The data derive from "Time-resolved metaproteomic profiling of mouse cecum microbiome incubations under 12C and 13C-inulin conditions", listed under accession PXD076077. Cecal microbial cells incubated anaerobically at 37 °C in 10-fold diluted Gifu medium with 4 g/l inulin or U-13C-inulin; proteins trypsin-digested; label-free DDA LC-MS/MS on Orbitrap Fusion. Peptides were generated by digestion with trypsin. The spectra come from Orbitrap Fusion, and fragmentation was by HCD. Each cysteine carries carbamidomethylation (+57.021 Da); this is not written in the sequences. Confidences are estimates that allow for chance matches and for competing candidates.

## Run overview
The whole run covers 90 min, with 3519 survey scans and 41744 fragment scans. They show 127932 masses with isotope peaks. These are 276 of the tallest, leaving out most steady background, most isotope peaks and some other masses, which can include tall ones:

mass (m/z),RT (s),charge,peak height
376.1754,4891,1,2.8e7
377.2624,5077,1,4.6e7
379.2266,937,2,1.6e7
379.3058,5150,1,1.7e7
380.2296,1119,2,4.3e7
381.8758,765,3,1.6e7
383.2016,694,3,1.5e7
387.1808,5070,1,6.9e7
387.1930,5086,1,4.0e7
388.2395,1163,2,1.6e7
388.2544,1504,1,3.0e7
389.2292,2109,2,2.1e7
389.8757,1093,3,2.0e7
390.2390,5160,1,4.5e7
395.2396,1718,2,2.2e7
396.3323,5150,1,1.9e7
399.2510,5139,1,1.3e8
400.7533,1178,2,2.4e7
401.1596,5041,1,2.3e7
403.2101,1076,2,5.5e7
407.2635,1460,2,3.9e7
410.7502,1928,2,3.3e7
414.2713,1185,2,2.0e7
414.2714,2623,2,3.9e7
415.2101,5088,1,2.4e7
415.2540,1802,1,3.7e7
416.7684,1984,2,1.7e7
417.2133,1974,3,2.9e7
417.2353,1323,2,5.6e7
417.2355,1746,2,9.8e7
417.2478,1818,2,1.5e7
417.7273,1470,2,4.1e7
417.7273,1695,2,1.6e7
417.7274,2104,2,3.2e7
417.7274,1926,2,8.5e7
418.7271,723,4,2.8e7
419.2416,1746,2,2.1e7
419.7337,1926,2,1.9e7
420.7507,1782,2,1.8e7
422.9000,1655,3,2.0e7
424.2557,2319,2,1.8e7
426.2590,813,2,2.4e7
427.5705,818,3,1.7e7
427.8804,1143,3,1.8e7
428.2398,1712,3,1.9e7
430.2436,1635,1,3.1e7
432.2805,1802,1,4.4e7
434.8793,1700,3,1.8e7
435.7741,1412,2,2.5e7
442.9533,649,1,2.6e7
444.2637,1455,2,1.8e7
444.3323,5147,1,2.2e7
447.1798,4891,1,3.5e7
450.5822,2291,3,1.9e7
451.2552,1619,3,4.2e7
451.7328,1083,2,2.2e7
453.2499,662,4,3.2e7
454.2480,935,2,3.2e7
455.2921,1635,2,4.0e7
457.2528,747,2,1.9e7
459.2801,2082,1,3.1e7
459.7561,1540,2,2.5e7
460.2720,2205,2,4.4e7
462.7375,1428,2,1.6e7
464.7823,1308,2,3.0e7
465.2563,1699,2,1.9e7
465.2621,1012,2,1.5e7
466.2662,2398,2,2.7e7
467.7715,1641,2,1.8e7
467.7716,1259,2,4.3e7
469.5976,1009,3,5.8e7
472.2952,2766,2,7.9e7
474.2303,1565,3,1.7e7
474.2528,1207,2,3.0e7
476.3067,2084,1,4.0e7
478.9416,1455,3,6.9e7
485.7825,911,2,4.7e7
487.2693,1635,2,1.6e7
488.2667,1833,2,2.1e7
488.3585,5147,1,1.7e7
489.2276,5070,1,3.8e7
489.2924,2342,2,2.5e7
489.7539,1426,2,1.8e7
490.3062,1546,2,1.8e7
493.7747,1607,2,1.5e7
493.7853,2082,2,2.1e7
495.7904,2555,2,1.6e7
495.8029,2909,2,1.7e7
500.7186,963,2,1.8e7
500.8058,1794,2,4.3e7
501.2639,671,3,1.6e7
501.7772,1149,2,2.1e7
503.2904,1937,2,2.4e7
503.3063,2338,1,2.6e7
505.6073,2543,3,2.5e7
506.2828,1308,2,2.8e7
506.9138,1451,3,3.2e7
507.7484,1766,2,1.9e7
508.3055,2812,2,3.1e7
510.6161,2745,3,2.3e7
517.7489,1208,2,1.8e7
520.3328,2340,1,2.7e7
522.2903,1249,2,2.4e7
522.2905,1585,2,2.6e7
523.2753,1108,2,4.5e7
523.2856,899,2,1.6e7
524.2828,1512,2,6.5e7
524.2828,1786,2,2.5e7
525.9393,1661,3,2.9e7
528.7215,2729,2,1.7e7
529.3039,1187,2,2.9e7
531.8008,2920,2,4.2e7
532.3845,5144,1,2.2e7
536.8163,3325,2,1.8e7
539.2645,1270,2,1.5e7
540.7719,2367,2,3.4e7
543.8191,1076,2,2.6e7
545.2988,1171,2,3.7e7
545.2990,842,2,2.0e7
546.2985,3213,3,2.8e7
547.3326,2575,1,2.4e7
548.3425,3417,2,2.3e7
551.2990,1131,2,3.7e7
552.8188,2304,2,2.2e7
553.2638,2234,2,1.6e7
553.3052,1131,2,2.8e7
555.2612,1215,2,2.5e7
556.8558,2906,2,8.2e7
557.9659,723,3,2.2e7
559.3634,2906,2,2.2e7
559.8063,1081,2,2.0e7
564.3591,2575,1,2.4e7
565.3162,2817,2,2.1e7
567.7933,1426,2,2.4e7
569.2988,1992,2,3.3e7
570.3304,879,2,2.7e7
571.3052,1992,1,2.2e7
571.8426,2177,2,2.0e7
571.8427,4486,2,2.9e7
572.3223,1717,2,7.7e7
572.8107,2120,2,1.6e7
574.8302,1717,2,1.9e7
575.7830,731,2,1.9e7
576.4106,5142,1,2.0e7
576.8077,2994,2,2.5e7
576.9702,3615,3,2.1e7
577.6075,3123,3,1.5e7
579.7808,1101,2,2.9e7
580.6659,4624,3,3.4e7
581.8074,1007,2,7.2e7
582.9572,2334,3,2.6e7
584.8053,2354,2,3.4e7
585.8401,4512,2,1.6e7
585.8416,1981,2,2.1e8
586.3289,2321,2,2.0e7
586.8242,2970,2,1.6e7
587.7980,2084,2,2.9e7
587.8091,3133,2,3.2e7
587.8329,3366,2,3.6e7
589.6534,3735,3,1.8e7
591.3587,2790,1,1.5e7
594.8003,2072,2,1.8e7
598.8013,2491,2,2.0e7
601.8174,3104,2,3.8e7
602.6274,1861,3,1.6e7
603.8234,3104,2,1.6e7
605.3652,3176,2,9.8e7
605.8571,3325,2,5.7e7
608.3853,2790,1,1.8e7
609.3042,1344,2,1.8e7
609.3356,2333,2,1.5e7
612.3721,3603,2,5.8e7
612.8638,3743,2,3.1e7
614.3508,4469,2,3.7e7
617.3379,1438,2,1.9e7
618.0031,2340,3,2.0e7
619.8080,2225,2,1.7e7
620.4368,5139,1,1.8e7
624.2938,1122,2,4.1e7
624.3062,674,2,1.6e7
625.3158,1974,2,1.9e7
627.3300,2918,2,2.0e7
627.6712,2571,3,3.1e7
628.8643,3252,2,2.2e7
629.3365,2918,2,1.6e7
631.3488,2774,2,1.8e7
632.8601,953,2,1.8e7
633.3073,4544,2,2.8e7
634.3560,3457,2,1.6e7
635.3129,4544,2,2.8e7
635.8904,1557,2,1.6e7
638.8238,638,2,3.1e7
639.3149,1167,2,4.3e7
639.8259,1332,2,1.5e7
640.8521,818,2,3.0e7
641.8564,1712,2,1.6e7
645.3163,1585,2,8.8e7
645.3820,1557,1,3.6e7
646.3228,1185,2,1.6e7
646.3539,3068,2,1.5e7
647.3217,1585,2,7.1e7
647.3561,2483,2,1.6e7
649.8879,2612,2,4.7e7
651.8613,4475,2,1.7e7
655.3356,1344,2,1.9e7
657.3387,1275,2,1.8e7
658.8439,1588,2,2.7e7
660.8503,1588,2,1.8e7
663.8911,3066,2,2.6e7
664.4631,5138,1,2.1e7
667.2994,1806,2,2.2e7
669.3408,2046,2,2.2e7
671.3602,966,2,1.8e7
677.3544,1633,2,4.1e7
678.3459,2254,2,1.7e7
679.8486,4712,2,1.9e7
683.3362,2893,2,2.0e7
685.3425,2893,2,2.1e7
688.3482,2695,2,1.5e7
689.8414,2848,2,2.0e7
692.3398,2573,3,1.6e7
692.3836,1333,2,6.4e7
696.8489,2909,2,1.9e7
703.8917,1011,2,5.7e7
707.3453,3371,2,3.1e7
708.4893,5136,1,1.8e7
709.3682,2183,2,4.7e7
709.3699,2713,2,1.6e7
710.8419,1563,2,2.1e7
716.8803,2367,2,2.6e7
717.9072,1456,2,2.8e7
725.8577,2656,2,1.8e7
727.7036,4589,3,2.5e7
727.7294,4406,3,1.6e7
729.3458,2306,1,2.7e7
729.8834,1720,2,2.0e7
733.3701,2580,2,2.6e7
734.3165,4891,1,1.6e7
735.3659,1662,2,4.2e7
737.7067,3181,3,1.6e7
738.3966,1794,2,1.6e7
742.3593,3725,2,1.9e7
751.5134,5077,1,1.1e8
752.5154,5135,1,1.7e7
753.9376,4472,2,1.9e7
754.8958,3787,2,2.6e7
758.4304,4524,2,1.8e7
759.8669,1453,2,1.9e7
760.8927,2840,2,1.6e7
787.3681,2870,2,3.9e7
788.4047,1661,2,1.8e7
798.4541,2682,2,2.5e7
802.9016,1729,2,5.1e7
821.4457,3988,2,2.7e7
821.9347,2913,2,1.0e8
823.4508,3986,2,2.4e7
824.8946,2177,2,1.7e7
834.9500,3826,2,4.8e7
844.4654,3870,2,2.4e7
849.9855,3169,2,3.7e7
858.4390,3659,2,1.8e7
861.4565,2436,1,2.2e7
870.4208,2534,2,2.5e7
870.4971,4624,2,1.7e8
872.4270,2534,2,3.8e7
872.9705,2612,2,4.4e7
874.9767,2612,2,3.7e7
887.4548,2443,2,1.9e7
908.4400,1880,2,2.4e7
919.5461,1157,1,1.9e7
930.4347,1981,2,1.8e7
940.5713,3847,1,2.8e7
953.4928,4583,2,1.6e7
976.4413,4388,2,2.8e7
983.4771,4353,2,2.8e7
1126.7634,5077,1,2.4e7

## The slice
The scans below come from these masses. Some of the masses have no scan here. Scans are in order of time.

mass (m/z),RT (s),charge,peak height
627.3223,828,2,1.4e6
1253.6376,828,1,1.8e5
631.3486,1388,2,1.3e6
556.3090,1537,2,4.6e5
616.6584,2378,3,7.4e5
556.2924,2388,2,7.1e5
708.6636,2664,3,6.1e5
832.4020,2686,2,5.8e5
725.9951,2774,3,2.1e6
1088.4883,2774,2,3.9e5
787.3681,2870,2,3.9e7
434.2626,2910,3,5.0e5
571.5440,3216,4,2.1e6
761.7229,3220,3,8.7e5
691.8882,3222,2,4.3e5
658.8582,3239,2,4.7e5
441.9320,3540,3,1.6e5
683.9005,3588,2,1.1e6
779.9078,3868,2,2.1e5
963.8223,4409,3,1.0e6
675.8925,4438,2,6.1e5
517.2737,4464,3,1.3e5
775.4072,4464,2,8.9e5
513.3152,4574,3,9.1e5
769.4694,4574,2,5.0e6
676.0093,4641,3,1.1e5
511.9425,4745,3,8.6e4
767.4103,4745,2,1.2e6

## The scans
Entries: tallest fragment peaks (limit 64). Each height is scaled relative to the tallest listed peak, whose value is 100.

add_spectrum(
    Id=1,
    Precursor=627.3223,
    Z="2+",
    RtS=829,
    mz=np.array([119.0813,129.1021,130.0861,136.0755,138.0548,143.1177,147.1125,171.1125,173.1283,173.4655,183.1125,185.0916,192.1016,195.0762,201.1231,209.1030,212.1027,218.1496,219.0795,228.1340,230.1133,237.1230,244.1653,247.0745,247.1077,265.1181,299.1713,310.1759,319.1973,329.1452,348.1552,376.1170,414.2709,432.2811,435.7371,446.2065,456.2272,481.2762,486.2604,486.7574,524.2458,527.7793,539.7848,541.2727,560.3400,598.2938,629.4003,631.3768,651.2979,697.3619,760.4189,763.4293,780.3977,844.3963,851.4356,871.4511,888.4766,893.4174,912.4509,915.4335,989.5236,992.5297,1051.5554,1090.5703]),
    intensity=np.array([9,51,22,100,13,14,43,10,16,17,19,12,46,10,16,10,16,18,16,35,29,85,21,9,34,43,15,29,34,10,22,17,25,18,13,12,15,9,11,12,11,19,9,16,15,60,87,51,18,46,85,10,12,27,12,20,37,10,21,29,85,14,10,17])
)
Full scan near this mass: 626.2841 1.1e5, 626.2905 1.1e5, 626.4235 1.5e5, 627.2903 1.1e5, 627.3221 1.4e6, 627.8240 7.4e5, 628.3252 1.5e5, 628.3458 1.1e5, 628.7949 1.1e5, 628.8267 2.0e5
First choice: YTTQEAQITAK 99%
Ion assignments: y1 = 147.1125, y2 = 218.1496, y3 = 319.1973, y4 = 432.2811, y5 = 560.3400, y6 = 631.3768, y7 = 760.4189, y8 = 888.4766, y9 = 989.5236, y10 = 1090.5703, b2 = 265.1181, y1-H2O = 129.1021, y1-NH3 = 130.0861, y2-NH3 = 201.1231, y4-H2O = 414.2709, y8-NH3 = 871.4511, y8-H2O++ = 435.7371, y9-H2O++ = 486.2604, y9-NH3++ = 486.7574, b2-H2O = 247.1077, b3-H2O = 348.1552, a2 = 237.1230, int. TQ-H2O = 212.1027, int. TQ = 230.1133, int. QEA = 329.1452, imm Y = 136.0755

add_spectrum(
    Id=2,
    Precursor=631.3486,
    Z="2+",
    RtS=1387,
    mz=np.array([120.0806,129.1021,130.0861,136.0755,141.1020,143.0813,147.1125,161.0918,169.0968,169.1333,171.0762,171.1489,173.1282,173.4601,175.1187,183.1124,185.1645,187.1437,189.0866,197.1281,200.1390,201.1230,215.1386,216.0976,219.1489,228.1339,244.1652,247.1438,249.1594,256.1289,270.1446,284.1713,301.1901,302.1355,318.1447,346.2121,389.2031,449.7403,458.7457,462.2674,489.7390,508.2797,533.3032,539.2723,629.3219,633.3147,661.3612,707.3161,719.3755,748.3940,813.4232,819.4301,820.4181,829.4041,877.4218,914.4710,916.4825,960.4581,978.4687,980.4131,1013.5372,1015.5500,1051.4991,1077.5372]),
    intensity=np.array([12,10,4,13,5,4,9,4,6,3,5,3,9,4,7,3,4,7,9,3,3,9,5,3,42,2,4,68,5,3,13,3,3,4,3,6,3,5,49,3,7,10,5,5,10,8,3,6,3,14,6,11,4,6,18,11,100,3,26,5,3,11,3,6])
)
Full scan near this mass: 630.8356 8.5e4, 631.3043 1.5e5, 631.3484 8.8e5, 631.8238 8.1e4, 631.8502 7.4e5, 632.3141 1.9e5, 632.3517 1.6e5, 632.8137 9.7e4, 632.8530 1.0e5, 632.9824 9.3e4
First choice: VFVPASQATVSR 99%
Ion assignments: y1 = 175.1187, y4 = 462.2674, y5 = 533.3032, y6 = 661.3612, y7 = 748.3940, y8 = 819.4301, y9 = 916.4825, y9++ = 458.7457, y10 = 1015.5500, y10++ = 508.2797, b2 = 247.1438, b3 = 346.2121, y9-H2O++ = 449.7403, a2 = 219.1489, int. PA-CO = 141.1020, int. PA = 169.0968, int. VP-CO = 169.1333, int. TV-CO = 173.1282, int. TV-H2O = 183.1124, int. VP = 197.1281, int. TV = 201.1230, int. SQ = 216.0976, int. PAS = 256.1289, imm F = 120.0806

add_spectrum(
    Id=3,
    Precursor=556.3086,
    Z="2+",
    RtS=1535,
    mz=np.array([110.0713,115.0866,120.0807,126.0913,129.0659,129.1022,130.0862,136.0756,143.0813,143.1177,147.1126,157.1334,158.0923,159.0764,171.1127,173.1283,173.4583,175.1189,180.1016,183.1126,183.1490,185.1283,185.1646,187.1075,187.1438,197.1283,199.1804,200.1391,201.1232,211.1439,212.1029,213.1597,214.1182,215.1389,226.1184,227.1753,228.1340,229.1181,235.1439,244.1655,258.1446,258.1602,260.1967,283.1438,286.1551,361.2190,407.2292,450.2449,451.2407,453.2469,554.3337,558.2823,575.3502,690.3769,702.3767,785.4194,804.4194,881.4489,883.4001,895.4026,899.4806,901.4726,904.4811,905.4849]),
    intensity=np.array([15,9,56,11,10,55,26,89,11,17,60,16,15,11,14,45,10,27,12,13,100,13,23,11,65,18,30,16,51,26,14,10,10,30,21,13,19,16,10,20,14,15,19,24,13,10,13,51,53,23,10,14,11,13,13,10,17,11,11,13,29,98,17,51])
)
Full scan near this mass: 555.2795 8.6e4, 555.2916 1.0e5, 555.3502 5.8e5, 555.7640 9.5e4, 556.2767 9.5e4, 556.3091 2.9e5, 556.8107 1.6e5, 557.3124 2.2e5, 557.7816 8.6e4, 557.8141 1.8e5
First choice: PIPNDTISVR 99%
Ion assignments: y1 = 175.1189, y3 = 361.2190, y5 = 575.3502, y6 = 690.3769, y7 = 804.4194, y8 = 901.4726, y8++ = 451.2407, b2 = 211.1439, y1-NH3 = 158.0923, a2 = 183.1490

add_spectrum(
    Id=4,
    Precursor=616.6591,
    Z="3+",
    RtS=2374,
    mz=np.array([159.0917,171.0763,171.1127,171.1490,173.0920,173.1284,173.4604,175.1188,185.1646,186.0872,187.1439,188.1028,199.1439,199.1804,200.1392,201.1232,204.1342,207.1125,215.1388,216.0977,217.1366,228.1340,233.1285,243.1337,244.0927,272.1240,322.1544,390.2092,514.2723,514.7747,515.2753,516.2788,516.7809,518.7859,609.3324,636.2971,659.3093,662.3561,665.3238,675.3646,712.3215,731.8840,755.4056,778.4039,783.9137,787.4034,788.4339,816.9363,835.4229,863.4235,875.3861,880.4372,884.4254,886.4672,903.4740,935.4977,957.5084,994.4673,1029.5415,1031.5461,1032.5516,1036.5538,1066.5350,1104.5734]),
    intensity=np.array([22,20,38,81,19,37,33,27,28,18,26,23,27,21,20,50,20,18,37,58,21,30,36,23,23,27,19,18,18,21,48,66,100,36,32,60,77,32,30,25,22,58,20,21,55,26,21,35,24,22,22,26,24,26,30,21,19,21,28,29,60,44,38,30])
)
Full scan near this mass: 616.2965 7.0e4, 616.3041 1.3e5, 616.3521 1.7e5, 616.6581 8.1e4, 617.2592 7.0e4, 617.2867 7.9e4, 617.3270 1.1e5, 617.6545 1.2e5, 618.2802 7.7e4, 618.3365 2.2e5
First choice: NTGIGSTIFAVKPGDGSAR 99%
Ion assignments: y1 = 175.1188, y4 = 390.2092, y7 = 659.3093, y8 = 787.4034, y9 = 886.4672, y10 = 957.5084, y11 = 1104.5734, y12++ = 609.3324, y15++ = 731.8840, y16++ = 788.4339, y17++ = 816.9363, b2 = 216.0977, a2 = 188.1028, int. GIG = 228.1340

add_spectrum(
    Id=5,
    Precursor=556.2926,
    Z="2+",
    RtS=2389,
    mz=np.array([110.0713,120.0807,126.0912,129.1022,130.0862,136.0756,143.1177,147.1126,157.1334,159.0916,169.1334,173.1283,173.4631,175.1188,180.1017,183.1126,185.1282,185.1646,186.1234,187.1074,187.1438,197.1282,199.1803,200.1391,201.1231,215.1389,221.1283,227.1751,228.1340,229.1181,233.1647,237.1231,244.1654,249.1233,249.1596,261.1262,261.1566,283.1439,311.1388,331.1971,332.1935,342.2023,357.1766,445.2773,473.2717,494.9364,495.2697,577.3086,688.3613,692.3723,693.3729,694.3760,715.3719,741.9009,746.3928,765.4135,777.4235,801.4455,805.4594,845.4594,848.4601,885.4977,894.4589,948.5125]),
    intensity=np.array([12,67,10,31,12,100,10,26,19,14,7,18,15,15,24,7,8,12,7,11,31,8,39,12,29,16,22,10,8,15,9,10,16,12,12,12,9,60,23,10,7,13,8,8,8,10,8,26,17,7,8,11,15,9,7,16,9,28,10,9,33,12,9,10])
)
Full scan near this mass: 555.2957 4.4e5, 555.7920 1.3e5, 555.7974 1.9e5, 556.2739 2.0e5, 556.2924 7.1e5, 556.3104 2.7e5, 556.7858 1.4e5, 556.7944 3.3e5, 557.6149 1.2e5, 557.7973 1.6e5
First choice: YFINELANK 99%
Ion assignments: y1 = 147.1126, y2 = 261.1566, y3 = 332.1935, y4 = 445.2773, y6 = 688.3613, y7 = 801.4455, y8 = 948.5125, b2 = 311.1388, y1-H2O = 129.1022, y1-NH3 = 130.0862, a2 = 283.1439, int. INE = 357.1766, imm F = 120.0807, imm Y = 136.0756

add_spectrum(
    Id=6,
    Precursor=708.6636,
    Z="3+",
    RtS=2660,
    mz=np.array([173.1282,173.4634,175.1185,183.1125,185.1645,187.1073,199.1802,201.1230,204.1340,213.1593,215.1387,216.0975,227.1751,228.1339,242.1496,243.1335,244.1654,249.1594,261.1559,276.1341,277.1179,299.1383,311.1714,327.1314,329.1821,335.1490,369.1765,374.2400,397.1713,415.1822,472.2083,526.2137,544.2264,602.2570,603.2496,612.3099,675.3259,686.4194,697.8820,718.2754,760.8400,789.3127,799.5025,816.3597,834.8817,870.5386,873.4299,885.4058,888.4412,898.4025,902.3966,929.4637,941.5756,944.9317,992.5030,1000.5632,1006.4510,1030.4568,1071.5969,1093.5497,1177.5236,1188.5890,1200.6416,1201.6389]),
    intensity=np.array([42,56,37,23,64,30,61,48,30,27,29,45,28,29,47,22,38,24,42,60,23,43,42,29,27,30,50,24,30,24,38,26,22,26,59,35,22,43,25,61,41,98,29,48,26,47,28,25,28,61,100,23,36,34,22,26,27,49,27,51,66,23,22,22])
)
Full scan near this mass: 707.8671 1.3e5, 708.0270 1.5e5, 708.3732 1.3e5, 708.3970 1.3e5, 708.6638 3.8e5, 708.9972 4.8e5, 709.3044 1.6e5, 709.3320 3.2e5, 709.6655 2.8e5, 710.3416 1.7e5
First choice: LSQFQNTQFQLADMHCR 99%
Ion assignments: y1 = 175.1185, y2 = 335.1490, y3 = 472.2083, y4 = 603.2496, y5 = 718.2754, y6 = 789.3127, y7 = 902.3966, y8 = 1030.4568, y9 = 1177.5236, y12++ = 760.8400, y14++ = 898.4025, b2 = 201.1230, b3 = 329.1821, y13-NH3++ = 816.3597, b2-H2O = 183.1125, b3-H2O = 311.1714, a2 = 173.1282

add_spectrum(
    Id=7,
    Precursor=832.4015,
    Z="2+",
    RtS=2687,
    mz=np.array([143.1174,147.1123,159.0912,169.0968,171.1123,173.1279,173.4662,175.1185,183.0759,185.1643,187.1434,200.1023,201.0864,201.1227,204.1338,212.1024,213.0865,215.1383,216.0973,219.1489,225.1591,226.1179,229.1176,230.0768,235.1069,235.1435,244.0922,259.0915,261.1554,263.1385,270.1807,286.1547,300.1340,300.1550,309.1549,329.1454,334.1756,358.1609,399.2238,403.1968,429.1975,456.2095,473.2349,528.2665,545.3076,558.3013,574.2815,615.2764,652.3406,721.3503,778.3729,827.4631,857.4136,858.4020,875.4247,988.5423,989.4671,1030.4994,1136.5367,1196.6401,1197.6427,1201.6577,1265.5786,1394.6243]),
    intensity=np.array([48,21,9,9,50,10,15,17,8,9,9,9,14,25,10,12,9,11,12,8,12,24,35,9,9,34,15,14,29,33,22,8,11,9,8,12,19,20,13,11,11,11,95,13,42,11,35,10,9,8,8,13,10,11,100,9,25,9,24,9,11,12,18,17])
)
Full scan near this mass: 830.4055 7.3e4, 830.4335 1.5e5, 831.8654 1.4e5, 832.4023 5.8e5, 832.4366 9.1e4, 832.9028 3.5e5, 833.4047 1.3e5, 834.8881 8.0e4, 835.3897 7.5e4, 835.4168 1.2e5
First choice: AVVEEFNPGFTPN[+0.9840]NK 80%; alternatively AVVEEFNPGFTPNN[+0.9840]K 15%
Ion assignments, taking the likeliest candidate: y1 = 147.1123, y2 = 261.1554, y4 = 473.2349, y5 = 574.2815, y6 = 721.3503, y7 = 778.3729, y8 = 875.4247, y9 = 989.4671, y10 = 1136.5367, y11 = 1265.5786, y12 = 1394.6243, b2 = 171.1123, b3 = 270.1807, b4 = 399.2238, b5 = 528.2665, y4-NH3 = 456.2095, y8-H2O = 857.4136, y8-NH3 = 858.4020, a2 = 143.1174, int. VE-CO = 201.1227, int. NP = 212.1024, int. PN[+0.9840] = 213.0865, int. VE = 229.1176, int. N[+0.9840]N = 230.0768, int. EE = 259.0915, int. VEE = 358.1609, int. PGFT = 403.1968, int. PGFTPN[+0.9840] = 615.2764

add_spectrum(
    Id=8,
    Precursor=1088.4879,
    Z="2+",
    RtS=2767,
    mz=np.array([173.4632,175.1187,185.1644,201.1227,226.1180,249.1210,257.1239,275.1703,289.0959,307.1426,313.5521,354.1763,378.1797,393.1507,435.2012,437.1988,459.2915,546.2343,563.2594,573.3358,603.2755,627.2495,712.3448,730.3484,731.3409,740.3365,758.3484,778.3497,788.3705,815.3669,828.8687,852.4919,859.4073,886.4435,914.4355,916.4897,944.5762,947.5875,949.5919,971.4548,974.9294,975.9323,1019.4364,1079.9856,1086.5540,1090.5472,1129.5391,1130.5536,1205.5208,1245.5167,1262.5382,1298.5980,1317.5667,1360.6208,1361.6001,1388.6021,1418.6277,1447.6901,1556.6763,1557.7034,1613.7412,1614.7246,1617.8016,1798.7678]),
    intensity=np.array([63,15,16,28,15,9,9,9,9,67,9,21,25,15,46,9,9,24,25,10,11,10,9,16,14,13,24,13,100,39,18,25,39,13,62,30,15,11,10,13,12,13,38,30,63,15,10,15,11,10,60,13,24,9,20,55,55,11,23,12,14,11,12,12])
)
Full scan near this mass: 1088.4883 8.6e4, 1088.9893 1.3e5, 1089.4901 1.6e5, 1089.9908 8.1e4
First choice: DISGFTHGVGWCAPQQGACK 99%
Ion assignments: y2 = 307.1426, y3 = 378.1797, y4 = 435.2012, y5 = 563.2594, y7 = 788.3705, y8 = 859.4073, y9 = 1019.4364, y10 = 1205.5208, y11 = 1262.5382, y12 = 1361.6001, y13 = 1418.6277, y14++ = 778.3497, y15++ = 828.8687, b7 = 758.3484, b8 = 815.3669, b9 = 914.4355, b10 = 971.4548, b12 = 1317.5667, b13 = 1388.6021, y5-NH3 = 546.2343, y11-NH3 = 1245.5167, b6-H2O = 603.2755, b7-H2O = 740.3365, a2 = 201.1227, a7 = 730.3484, a9 = 886.4435, int. PQ = 226.1180, int. FT = 249.1210, int. QQ = 257.1239, int. GAC = 289.0959, int. PQQ = 354.1763

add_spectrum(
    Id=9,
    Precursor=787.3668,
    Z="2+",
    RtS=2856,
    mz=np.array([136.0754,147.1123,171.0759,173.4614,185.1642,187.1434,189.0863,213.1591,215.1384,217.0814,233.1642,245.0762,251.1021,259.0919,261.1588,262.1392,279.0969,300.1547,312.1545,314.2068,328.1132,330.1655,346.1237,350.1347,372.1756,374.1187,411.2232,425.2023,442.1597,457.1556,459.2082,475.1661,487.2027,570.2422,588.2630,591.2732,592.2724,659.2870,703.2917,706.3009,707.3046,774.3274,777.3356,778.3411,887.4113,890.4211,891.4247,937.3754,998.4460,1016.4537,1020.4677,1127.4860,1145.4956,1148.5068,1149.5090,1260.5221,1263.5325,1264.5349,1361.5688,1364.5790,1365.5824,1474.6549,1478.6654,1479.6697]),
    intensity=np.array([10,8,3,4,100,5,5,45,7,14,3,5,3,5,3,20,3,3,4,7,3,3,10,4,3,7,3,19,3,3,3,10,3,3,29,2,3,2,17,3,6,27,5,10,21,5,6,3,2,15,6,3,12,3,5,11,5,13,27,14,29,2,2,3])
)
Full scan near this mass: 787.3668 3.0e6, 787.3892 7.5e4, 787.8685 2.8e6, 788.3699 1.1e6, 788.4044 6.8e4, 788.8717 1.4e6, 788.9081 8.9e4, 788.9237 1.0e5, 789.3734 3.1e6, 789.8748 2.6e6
First choice: VLTDEELADYYDK 99%
Ion assignments: y1 = 147.1123, y2 = 262.1392, y3 = 425.2023, y4 = 588.2630, y5 = 703.2917, y6 = 774.3274, y7 = 887.4113, y8 = 1016.4537, y9 = 1145.4956, y10 = 1260.5221, y11 = 1361.5688, y12 = 1474.6549, b2 = 213.1591, b3 = 314.2068, y8-H2O = 998.4460, y9-H2O = 1127.4860, b4-H2O = 411.2232, a2 = 185.1642, int. LT-CO = 187.1434, int. TD-CO = 189.0863, int. LT = 215.1384, int. TD = 217.0814, int. DE = 245.0762, int. DY-CO = 251.1021, int. EE = 259.0919, int. DY = 279.0969, int. LAD = 300.1547, int. LTD-H2O = 312.1545, int. TDE-H2O = 328.1132, int. LTD = 330.1655, int. TDE = 346.1237, int. ADY = 350.1347, int. EEL = 372.1756, int. DEE = 374.1187, int. DYY = 442.1597, int. LTDE = 459.2082, int. TDEE = 475.1661, int. DEEL = 487.2027, imm Y = 136.0754

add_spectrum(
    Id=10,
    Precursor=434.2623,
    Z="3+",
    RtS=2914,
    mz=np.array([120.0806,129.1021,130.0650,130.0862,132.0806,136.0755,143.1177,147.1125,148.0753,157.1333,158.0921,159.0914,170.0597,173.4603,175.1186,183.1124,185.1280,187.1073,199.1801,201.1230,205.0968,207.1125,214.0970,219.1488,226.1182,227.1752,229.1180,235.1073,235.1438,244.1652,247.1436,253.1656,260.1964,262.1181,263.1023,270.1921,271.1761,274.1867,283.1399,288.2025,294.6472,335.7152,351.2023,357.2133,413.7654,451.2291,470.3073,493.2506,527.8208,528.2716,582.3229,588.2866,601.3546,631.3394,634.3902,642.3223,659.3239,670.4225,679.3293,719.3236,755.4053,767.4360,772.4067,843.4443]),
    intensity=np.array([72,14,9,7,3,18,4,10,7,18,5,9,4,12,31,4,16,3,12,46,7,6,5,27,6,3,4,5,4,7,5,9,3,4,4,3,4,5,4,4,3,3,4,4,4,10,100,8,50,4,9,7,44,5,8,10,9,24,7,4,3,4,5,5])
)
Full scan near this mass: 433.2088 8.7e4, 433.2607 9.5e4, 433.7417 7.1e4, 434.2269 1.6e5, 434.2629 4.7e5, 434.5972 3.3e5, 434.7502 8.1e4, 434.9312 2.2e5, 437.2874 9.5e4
First choice: VFDLRPTAIIR 99%
Ion assignments: y1 = 175.1186, y2 = 288.2025, y6 = 670.4225, y6++ = 335.7152, y7++ = 413.7654, y8++ = 470.3073, y9++ = 527.8208, y10++ = 601.3546, b2 = 247.1436, y1-NH3 = 158.0921, y2-H2O = 270.1921, y2-NH3 = 271.1761, a2 = 219.1488, int. AI-CO = 157.1333, int. AI = 185.1280, int. II-CO = 199.1801, int. DL-CO = 201.1230, int. II = 227.1752, int. DL = 229.1180, int. FD-CO = 235.1073, int. FD = 263.1023, imm F = 120.0806

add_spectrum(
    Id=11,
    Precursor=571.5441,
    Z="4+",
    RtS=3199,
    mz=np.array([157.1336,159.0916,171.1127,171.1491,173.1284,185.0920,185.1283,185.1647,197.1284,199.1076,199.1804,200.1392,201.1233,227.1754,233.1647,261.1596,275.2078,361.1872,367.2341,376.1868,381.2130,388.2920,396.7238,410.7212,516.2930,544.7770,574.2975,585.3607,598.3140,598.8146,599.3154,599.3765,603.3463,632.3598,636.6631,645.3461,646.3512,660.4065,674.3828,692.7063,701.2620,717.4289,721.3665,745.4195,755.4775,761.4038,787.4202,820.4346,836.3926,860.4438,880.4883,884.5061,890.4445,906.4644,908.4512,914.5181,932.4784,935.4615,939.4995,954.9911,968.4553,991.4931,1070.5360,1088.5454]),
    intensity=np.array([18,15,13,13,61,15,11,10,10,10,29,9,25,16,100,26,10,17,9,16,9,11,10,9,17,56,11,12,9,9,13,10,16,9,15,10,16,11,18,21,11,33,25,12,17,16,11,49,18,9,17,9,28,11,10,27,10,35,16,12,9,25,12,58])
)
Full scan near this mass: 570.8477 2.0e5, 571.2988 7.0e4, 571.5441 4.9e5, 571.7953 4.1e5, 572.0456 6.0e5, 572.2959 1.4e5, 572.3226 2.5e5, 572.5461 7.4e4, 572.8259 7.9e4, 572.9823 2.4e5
First choice: FLDPPLHEFVPTEEEDIKK 99%
Ion assignments: y2 = 275.2078, y3 = 388.2920, y5 = 632.3598, y6 = 761.4038, y7 = 890.4445, y8 = 991.4931, y9 = 1088.5454, y9++ = 544.7770, y16+++ = 636.6631, b2 = 261.1596, b3 = 376.1868, b7 = 820.4346, b7++ = 410.7212, b10++ = 598.3140, y9-H2O = 1070.5360, a2 = 233.1647, int. PPLHE = 574.2975, int. PTEEED = 701.2620, int. PPLHEF = 721.3665, b10++ iso1 = 598.8146, b10++ iso2 = 599.3154

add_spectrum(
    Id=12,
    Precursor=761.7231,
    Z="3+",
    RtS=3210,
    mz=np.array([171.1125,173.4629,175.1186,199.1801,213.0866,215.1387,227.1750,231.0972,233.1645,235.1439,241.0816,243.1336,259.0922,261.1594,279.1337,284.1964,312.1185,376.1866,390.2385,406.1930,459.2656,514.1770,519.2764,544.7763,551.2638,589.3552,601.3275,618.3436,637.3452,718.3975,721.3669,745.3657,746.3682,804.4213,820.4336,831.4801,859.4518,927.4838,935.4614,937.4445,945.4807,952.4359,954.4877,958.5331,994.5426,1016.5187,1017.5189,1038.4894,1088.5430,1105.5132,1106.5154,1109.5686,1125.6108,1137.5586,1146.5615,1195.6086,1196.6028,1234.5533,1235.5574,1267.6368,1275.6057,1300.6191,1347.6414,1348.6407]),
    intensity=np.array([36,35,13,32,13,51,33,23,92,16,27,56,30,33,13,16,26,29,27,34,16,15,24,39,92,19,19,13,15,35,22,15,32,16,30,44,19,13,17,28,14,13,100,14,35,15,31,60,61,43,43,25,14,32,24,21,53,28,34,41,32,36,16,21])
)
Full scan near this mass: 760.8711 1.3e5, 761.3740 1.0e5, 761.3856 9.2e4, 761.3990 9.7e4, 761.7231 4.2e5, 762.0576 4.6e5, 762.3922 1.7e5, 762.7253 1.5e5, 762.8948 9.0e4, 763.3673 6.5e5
Same neutral mass as scan 11, at another charge and at about the same time. Shared peaks include scan 11's b2, b3, b7, y9 and y9++.
First choice: FLDPPLHEFVPTEEEDIKK 60%; alternatively anything else 40%
Ion assignments: y9 = 1088.5430, y9++ = 544.7763, y16++ = 954.4877, b2 = 261.1594, b3 = 376.1866, b7 = 820.4336, b10 = 1195.6086, y16-H2O++ = 945.4807, a2 = 233.1645, int. PPLHEF = 721.3669

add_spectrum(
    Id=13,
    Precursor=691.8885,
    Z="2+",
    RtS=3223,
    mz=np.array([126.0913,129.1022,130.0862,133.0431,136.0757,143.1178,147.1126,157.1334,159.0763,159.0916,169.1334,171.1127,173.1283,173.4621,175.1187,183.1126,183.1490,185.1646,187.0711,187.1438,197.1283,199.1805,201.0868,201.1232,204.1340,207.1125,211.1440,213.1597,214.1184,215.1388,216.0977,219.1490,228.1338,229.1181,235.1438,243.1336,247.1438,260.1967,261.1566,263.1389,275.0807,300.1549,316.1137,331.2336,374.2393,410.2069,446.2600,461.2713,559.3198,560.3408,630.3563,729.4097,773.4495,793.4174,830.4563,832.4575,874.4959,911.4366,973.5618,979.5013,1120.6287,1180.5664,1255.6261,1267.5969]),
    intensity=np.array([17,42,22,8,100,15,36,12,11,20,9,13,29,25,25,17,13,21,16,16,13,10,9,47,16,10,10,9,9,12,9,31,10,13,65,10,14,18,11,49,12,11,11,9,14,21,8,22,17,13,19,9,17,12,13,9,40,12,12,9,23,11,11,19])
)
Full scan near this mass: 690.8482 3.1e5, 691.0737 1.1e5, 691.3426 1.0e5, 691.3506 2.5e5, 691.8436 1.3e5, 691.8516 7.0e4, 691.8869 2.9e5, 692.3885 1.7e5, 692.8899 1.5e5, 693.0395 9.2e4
First choice: YVFVTGGVVSGLGK 99%
Ion assignments: y1 = 147.1126, y2 = 204.1340, y4 = 374.2393, y5 = 461.2713, y6 = 560.3408, y9 = 773.4495, y10 = 874.4959, y11 = 973.5618, y12 = 1120.6287, b2 = 263.1389, b3 = 410.2069, y1-H2O = 129.1022, y1-NH3 = 130.0862, a2 = 235.1438, int. GGV = 214.1184, int. TGG = 216.0977, int. GLG = 228.1338, imm Y = 136.0757

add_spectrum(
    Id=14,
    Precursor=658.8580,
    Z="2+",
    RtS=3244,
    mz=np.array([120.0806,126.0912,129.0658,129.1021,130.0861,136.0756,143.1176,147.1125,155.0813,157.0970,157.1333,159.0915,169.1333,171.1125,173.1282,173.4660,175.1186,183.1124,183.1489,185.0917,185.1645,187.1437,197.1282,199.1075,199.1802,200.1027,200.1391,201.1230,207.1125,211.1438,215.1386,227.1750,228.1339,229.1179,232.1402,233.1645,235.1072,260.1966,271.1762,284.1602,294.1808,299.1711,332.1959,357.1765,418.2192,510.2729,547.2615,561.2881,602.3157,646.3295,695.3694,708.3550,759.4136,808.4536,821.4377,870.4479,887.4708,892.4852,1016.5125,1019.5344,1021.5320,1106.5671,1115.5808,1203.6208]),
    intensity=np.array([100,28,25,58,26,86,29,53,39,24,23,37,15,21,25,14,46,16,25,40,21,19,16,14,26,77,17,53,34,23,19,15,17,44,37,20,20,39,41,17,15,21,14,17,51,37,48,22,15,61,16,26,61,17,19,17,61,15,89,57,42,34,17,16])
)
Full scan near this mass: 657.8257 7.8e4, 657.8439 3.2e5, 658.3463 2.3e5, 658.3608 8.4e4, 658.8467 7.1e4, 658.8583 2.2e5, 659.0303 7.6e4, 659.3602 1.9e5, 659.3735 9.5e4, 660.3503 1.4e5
First choice: IPSPTLFGEDIK 99%
Ion assignments: y1 = 147.1125, y2 = 260.1966, y5 = 561.2881, y6 = 708.3550, y7 = 821.4377, y9 = 1019.5344, y9++ = 510.2729, y10 = 1106.5671, y11 = 1203.6208, y11++ = 602.3157, b2 = 211.1438, y1-H2O = 129.1021, y1-NH3 = 130.0861, a2 = 183.1489, imm F = 120.0806
Another precursor seems to contribute: AGAVEQLVEWGR, 2+, precursor 657.85. Ions: b2 = 129.0658, y1 = 175.1186, b3 = 200.1027, y2 = 232.1402, b4 = 299.1711, y3 = 418.2192, y4 = 547.2615, y5 = 646.3295, y6 = 759.4136, y7 = 887.4708, y8 = 1016.5125, y9 = 1115.5808

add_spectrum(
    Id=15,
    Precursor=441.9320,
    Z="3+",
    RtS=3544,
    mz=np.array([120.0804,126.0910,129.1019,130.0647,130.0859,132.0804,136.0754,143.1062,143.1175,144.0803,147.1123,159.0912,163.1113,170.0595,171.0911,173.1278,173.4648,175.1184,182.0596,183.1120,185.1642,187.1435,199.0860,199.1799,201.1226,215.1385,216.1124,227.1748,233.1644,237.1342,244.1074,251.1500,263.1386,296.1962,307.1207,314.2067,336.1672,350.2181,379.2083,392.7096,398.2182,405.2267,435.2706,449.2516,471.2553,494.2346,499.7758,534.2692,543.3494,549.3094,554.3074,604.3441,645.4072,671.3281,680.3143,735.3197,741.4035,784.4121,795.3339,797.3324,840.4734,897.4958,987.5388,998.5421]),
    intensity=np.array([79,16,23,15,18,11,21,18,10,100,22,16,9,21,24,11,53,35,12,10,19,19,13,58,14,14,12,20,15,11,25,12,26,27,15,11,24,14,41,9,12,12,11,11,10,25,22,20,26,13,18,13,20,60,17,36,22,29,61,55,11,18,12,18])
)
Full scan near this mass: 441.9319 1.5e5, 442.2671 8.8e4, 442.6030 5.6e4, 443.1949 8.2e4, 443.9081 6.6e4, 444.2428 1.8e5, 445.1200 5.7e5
First choice: ILVTLLHEMVR 99%
Ion assignments: y1 = 175.1184, y3 = 405.2267, y4 = 534.2692, y5 = 671.3281, y5++ = 336.1672, y6 = 784.4121, y6++ = 392.7096, y7 = 897.4958, y7++ = 449.2516, y8 = 998.5421, y8++ = 499.7758, y9++ = 549.3094, b2 = 227.1748, a2 = 199.1799, int. LVT-H2O = 296.1962, int. LVT = 314.2067

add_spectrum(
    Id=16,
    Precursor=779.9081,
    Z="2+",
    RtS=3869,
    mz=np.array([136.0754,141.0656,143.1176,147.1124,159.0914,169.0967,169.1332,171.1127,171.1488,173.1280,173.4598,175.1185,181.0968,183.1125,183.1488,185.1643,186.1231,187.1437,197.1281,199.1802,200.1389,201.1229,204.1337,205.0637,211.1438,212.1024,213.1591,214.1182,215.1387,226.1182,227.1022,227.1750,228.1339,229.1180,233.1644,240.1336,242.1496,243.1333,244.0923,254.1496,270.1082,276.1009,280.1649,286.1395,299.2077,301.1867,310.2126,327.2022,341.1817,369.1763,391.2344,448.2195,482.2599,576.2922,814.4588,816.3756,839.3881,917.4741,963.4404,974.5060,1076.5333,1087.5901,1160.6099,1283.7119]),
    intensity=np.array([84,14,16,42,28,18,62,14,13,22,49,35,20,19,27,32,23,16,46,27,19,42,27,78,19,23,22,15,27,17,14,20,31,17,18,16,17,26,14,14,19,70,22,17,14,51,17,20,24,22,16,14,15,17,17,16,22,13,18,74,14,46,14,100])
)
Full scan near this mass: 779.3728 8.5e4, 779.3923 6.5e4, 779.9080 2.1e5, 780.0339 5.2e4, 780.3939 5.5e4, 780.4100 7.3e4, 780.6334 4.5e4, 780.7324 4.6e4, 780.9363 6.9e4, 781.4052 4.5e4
First choice: M[+15.9949]GAPVIGLIDCAGIR 95%
Ion assignments: y1 = 175.1185, y5 = 576.2922, y9 = 974.5060, y10 = 1087.5901, y12 = 1283.7119, b2 = 205.0637, b3 = 276.1009, b2-CH4SO = 141.0656, b3-CH4SO = 212.1024, int. GAP = 226.1182, int. AGI = 242.1496, int. PVI = 310.2126
Another precursor seems to contribute: DGPVIIFPDDIKDN, 2+, precursor 779.39. Ions: b3 = 270.1082, b4 = 369.1763, b5 = 482.2599, y7 = 816.3756, y8 = 963.4404

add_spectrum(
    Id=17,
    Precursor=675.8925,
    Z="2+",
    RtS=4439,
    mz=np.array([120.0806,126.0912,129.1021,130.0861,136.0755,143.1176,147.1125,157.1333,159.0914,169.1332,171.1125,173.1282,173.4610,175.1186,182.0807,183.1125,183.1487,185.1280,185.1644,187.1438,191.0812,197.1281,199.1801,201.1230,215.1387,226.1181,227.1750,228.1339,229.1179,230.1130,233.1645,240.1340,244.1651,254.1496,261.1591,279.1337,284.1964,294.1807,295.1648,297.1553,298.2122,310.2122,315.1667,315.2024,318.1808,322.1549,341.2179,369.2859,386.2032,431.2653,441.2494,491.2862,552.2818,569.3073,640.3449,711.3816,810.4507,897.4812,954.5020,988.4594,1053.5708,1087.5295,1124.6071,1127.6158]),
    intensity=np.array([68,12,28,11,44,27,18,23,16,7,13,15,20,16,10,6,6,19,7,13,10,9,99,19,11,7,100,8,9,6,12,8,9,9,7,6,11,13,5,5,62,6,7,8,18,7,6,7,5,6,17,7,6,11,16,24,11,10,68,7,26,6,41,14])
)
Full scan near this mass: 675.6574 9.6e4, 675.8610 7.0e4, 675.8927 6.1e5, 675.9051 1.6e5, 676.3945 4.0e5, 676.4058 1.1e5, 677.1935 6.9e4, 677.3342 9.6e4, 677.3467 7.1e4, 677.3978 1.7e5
First choice: ILAVGSVAAQFFK 99%
Ion assignments: y1 = 147.1125, y2 = 294.1807, y3 = 441.2494, y4 = 569.3073, y5 = 640.3449, y6 = 711.3816, y7 = 810.4507, y8 = 897.4812, y9 = 954.5020, y10 = 1053.5708, y11 = 1124.6071, b2 = 227.1750, b3 = 298.2122, y1-H2O = 129.1021, y1-NH3 = 130.0861, y4-NH3 = 552.2818, a2 = 199.1801, int. AV-CO = 143.1176, int. LA-CO = 157.1333, int. AV = 171.1125, int. LA = 185.1280, int. AVG = 228.1339, int. LAV = 284.1964, int. AVGS = 315.1667, int. LAVG = 341.2179, imm F = 120.0806

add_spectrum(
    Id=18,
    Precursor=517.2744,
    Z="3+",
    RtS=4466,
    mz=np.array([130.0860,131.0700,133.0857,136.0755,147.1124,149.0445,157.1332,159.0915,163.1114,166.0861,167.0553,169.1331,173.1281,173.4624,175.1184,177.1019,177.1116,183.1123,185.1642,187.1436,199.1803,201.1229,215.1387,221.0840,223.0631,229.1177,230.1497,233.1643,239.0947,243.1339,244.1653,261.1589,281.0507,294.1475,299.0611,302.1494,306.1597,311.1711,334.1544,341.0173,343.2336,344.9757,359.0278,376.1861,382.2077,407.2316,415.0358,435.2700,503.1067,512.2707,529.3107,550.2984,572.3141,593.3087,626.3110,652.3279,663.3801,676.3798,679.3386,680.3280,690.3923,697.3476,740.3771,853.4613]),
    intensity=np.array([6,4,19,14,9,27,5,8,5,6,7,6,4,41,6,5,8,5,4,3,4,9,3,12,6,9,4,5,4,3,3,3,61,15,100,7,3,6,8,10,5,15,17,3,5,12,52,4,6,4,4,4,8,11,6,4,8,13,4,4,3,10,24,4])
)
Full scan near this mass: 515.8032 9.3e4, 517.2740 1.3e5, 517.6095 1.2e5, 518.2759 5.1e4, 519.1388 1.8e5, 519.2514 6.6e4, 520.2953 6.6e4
First choice: IDSPVNAIFWIM[+15.9949]K 99%
Ion assignments: y1 = 147.1124, y2 = 294.1475, y3 = 407.2316, y4 = 593.3087, y5 = 740.3771, y6 = 853.4613, b2 = 229.1177, b5 = 512.2707, b6 = 626.3110, b7 = 697.3476, y1-NH3 = 130.0860, y2-CH4SO = 230.1497, y3-CH4SO = 343.2336, y4-CH4SO = 529.3107, y5-CH4SO = 676.3798, b7-H2O = 679.3386, b7-NH3 = 680.3280, a2 = 201.1229, imm W = 159.0915

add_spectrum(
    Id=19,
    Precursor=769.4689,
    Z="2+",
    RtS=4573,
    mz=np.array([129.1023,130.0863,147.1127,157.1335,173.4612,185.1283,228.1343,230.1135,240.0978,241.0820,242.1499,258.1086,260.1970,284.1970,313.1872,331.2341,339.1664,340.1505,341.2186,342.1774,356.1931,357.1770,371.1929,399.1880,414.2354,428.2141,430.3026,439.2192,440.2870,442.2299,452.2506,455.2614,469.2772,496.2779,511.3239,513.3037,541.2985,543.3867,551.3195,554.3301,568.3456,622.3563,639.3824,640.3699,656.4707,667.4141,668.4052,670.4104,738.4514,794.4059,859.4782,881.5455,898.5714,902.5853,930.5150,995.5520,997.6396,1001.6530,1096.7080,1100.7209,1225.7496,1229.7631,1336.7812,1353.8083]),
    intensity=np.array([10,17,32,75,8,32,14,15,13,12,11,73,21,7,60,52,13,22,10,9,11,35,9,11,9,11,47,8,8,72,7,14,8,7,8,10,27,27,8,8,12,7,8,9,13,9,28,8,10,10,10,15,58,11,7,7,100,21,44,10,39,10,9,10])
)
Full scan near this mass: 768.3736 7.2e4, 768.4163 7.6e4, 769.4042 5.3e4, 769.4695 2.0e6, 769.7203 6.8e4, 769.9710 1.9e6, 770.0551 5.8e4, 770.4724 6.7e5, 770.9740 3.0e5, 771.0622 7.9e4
First choice: AIQEVVQNIIVAIK 99%
Ion assignments: y1 = 147.1127, y2 = 260.1970, y3 = 331.2341, y4 = 430.3026, y5 = 543.3867, y6 = 656.4707, y8 = 898.5714, y9 = 997.6396, y10 = 1096.7080, y11 = 1225.7496, y12 = 1353.8083, b2 = 185.1283, b3 = 313.1872, b4 = 442.2299, b5 = 541.2985, b6 = 640.3699, b9 = 995.5520, y1-H2O = 129.1023, y1-NH3 = 130.0863, y8-NH3 = 881.5455, y12-NH3 = 1336.7812, y12-H2O++ = 668.4052, b6-H2O = 622.3563, a2 = 157.1335, a4 = 414.2354, a5 = 513.3037, int. VQ = 228.1343, int. QE-CO = 230.1135, int. QE-H2O = 240.0978, int. IQ = 242.1499, int. QE = 258.1086, int. IVA = 284.1970, int. QEV-H2O = 339.1664, int. NII = 341.2186, int. VQN = 342.1774, int. QNI = 356.1931, int. QEV = 357.1770, int. IQE = 371.1929, int. NIIV = 440.2870, int. VQNI = 455.2614, int. QNII = 469.2772

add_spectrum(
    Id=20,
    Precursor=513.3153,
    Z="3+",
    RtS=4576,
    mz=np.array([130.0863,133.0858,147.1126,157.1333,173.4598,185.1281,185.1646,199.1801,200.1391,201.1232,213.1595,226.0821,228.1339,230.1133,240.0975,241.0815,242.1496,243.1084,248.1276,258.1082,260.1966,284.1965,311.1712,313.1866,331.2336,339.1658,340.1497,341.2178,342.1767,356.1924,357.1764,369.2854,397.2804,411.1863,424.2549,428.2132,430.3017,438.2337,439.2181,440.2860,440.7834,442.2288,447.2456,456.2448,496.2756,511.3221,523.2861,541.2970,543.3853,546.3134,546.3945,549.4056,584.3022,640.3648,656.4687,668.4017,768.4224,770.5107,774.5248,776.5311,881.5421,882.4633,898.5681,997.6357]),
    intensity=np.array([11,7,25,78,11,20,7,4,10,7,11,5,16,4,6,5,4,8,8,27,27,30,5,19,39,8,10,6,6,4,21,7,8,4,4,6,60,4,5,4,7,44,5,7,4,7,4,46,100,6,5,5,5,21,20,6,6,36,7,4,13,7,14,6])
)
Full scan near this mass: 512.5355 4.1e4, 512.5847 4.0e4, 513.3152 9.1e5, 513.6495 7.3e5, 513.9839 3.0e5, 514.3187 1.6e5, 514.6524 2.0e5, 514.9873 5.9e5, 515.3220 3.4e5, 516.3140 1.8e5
The same neutral mass as scan 19, at another charge and at about the same time. The peaks in common include that scan's y1, y2, y3, y4, y5, y6, y8 and y9.
First choice: AIQEVVQNIIVAIK 99%
Ion assignments: y1 = 147.1126, y2 = 260.1966, y3 = 331.2336, y4 = 430.3017, y5 = 543.3853, y6 = 656.4687, y7 = 770.5107, y8 = 898.5681, y9 = 997.6357, b2 = 185.1281, b3 = 313.1866, b4 = 442.2288, b5 = 541.2970, b6 = 640.3648, b7 = 768.4224, b8 = 882.4633, y1-NH3 = 130.0863, y8-NH3 = 881.5421, y12-H2O++ = 668.4017, b5-H2O = 523.2861, a2 = 157.1333, int. IV-CO = 185.1646, int. VQ-CO = 200.1391, int. IV = 213.1595, int. VQ = 228.1339, int. QE-CO = 230.1133, int. QE-H2O = 240.0975, int. IQ = 242.1496, int. QN = 243.1084, int. QE = 258.1082, int. IVA = 284.1965, int. QEV-H2O = 339.1658, int. NII = 341.2178, int. VQN = 342.1767, int. QNI = 356.1924, int. QEV = 357.1764, int. IIVA = 397.2804, int. NIIV = 440.2860, int. QEVV = 456.2448

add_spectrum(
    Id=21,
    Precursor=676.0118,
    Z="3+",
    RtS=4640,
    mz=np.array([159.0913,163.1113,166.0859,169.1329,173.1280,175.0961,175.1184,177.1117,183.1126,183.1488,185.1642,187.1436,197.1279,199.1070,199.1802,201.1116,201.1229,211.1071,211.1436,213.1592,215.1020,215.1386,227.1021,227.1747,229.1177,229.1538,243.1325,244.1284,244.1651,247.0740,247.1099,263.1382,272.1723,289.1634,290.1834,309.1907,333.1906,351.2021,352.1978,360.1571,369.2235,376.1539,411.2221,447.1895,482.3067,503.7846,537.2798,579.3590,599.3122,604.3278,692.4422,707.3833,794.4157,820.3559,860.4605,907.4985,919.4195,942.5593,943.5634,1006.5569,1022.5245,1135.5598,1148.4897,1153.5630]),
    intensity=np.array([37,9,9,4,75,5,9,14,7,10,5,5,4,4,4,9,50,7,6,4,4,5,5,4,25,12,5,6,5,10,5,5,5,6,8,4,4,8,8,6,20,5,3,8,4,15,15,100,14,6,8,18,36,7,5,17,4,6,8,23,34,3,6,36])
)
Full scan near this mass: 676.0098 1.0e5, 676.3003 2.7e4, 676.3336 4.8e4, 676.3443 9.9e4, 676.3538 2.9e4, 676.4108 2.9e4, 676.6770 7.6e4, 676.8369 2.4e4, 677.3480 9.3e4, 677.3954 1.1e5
First choice: VMELM[+15.9949]D[+14.0157]AVDNWIPLPPR 65%; alternatively VM[+15.9949]E[+14.0157]LMDAVDNWIPLPPR 20%; alternatively anything else 15%
Ion assignments, taking the likeliest candidate: y1 = 175.1184, y2 = 272.1723, y3 = 369.2235, y4 = 482.3067, y5 = 579.3590, y5++ = 290.1834, y6 = 692.4422, b3 = 360.1571, b7 = 820.3559, b8 = 919.4195, b10 = 1148.4897, y3-NH3 = 352.1978, int. M[+15.9949]D[+14.0157]AV = 447.1895, imm W = 159.0913

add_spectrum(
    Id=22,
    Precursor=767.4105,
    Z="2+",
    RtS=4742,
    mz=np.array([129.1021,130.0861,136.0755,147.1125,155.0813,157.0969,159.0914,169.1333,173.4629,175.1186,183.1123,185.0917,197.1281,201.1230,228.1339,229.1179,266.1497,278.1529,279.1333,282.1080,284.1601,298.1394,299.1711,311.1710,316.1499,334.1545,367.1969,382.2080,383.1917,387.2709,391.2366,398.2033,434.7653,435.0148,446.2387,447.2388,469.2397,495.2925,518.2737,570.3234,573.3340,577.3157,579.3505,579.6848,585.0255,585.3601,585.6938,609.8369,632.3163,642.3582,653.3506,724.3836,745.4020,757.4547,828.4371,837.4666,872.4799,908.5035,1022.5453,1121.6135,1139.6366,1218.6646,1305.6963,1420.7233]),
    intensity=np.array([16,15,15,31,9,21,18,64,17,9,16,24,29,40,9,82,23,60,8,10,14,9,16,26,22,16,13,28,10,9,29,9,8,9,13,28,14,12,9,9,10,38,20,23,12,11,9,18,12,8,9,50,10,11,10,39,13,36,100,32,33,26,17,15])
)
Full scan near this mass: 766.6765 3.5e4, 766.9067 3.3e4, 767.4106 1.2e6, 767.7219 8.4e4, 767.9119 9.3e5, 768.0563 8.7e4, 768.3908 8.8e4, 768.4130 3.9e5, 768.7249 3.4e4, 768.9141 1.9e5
Compared with scan 18, the neutral mass is about 15.99 Da lighter. Shared peaks include scan 18's b2 and y1. Moved by the same mass: scan 18's y2 to 278.1529, y3 to 391.2366, y4 to 577.3157, y5 to 724.3836, y6 to 837.4666.
First choice: IDSPVNAIFWIMK 99%
Ion assignments: y1 = 147.1125, y2 = 278.1529, y3 = 391.2366, y4 = 577.3157, y5 = 724.3836, y6 = 837.4666, y7 = 908.5035, y8 = 1022.5453, y9 = 1121.6135, y10 = 1218.6646, y10++ = 609.8369, y11 = 1305.6963, y11++ = 653.3506, y12 = 1420.7233, b2 = 229.1179, b3 = 316.1499, y1-H2O = 129.1021, y1-NH3 = 130.0861, y7-NH3++ = 446.2387, b3-H2O = 298.1394, a2 = 201.1230, int. SP-CO = 157.0969, int. PV-CO = 169.1333, int. SP = 185.0917, int. PV = 197.1281, int. SPV-H2O = 266.1497, int. SPV = 284.1601, int. NAI = 299.1711, int. PVN = 311.1710, int. FW = 334.1545, int. PVNA = 382.2080, int. SPVN = 398.2033, int. IFW = 447.2388, int. PVNAI = 495.2925, int. AIFW = 518.2737, int. PVNAIF = 642.3582, imm W = 159.0914

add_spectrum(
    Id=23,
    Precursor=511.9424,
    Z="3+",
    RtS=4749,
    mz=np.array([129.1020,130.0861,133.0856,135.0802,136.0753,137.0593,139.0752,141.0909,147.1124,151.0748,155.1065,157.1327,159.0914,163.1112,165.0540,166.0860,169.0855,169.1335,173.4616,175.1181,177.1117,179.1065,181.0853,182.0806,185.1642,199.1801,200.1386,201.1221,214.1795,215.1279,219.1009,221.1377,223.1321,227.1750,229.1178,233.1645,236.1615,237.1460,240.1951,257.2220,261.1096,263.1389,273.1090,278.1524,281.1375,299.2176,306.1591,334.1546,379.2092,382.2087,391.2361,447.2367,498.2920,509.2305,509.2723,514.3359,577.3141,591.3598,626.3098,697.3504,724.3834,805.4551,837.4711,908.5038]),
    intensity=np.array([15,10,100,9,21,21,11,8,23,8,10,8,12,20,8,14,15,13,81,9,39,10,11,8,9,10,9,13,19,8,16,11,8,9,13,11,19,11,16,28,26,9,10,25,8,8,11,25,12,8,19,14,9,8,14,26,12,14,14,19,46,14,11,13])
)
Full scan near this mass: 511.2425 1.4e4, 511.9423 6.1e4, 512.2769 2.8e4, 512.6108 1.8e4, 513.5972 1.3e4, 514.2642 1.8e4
The same neutral mass as scan 22, at another charge and at about the same time. The peaks in common include that scan's b2, y1, y2, y3, y4, y5, y6 and y7.
First choice: IDSPVNAIFWIMK 99%
Ion assignments: y1 = 147.1124, y2 = 278.1524, y3 = 391.2361, y4 = 577.3141, y5 = 724.3834, y6 = 837.4711, y7 = 908.5038, b2 = 229.1178, b6 = 626.3098, b7 = 697.3504, y1-H2O = 129.1020, y1-NH3 = 130.0861, a2 = 201.1221, int. PVNA = 382.2087, int. IFW = 447.2367, imm W = 159.0914

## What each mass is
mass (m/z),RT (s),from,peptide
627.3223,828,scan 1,YTTQEAQITAK
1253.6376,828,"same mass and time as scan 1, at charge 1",YTTQEAQITAK
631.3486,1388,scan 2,VFVPASQATVSR
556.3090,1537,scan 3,PIPNDTISVR
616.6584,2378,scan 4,NTGIGSTIFAVKPGDGSAR
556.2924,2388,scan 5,YFINELANK
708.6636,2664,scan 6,LSQFQNTQFQLADMHCR
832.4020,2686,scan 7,AVVEEFNPGFTPN[+0.9840]NK (site uncertain)
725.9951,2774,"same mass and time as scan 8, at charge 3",DISGFTHGVGWCAPQQGACK
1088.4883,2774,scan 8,DISGFTHGVGWCAPQQGACK
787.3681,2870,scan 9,VLTDEELADYYDK
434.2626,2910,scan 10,VFDLRPTAIIR
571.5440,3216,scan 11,FLDPPLHEFVPTEEEDIKK
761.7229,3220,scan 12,FLDPPLHEFVPTEEEDIKK (uncertain)
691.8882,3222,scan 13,YVFVTGGVVSGLGK
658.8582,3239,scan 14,IPSPTLFGEDIK
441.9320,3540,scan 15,ILVTLLHEMVR
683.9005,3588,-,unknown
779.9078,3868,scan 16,M[+15.9949]GAPVIGLIDCAGIR
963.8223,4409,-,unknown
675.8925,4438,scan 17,ILAVGSVAAQFFK
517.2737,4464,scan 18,IDSPVNAIFWIM[+15.9949]K
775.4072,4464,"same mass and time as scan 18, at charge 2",IDSPVNAIFWIM[+15.9949]K
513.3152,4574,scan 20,AIQEVVQNIIVAIK
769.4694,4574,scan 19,AIQEVVQNIIVAIK
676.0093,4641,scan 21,VMELM[+15.9949]D[+14.0157]AVDNWIPLPPR (site uncertain)
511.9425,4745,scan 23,IDSPVNAIFWIMK
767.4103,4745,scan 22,IDSPVNAIFWIMK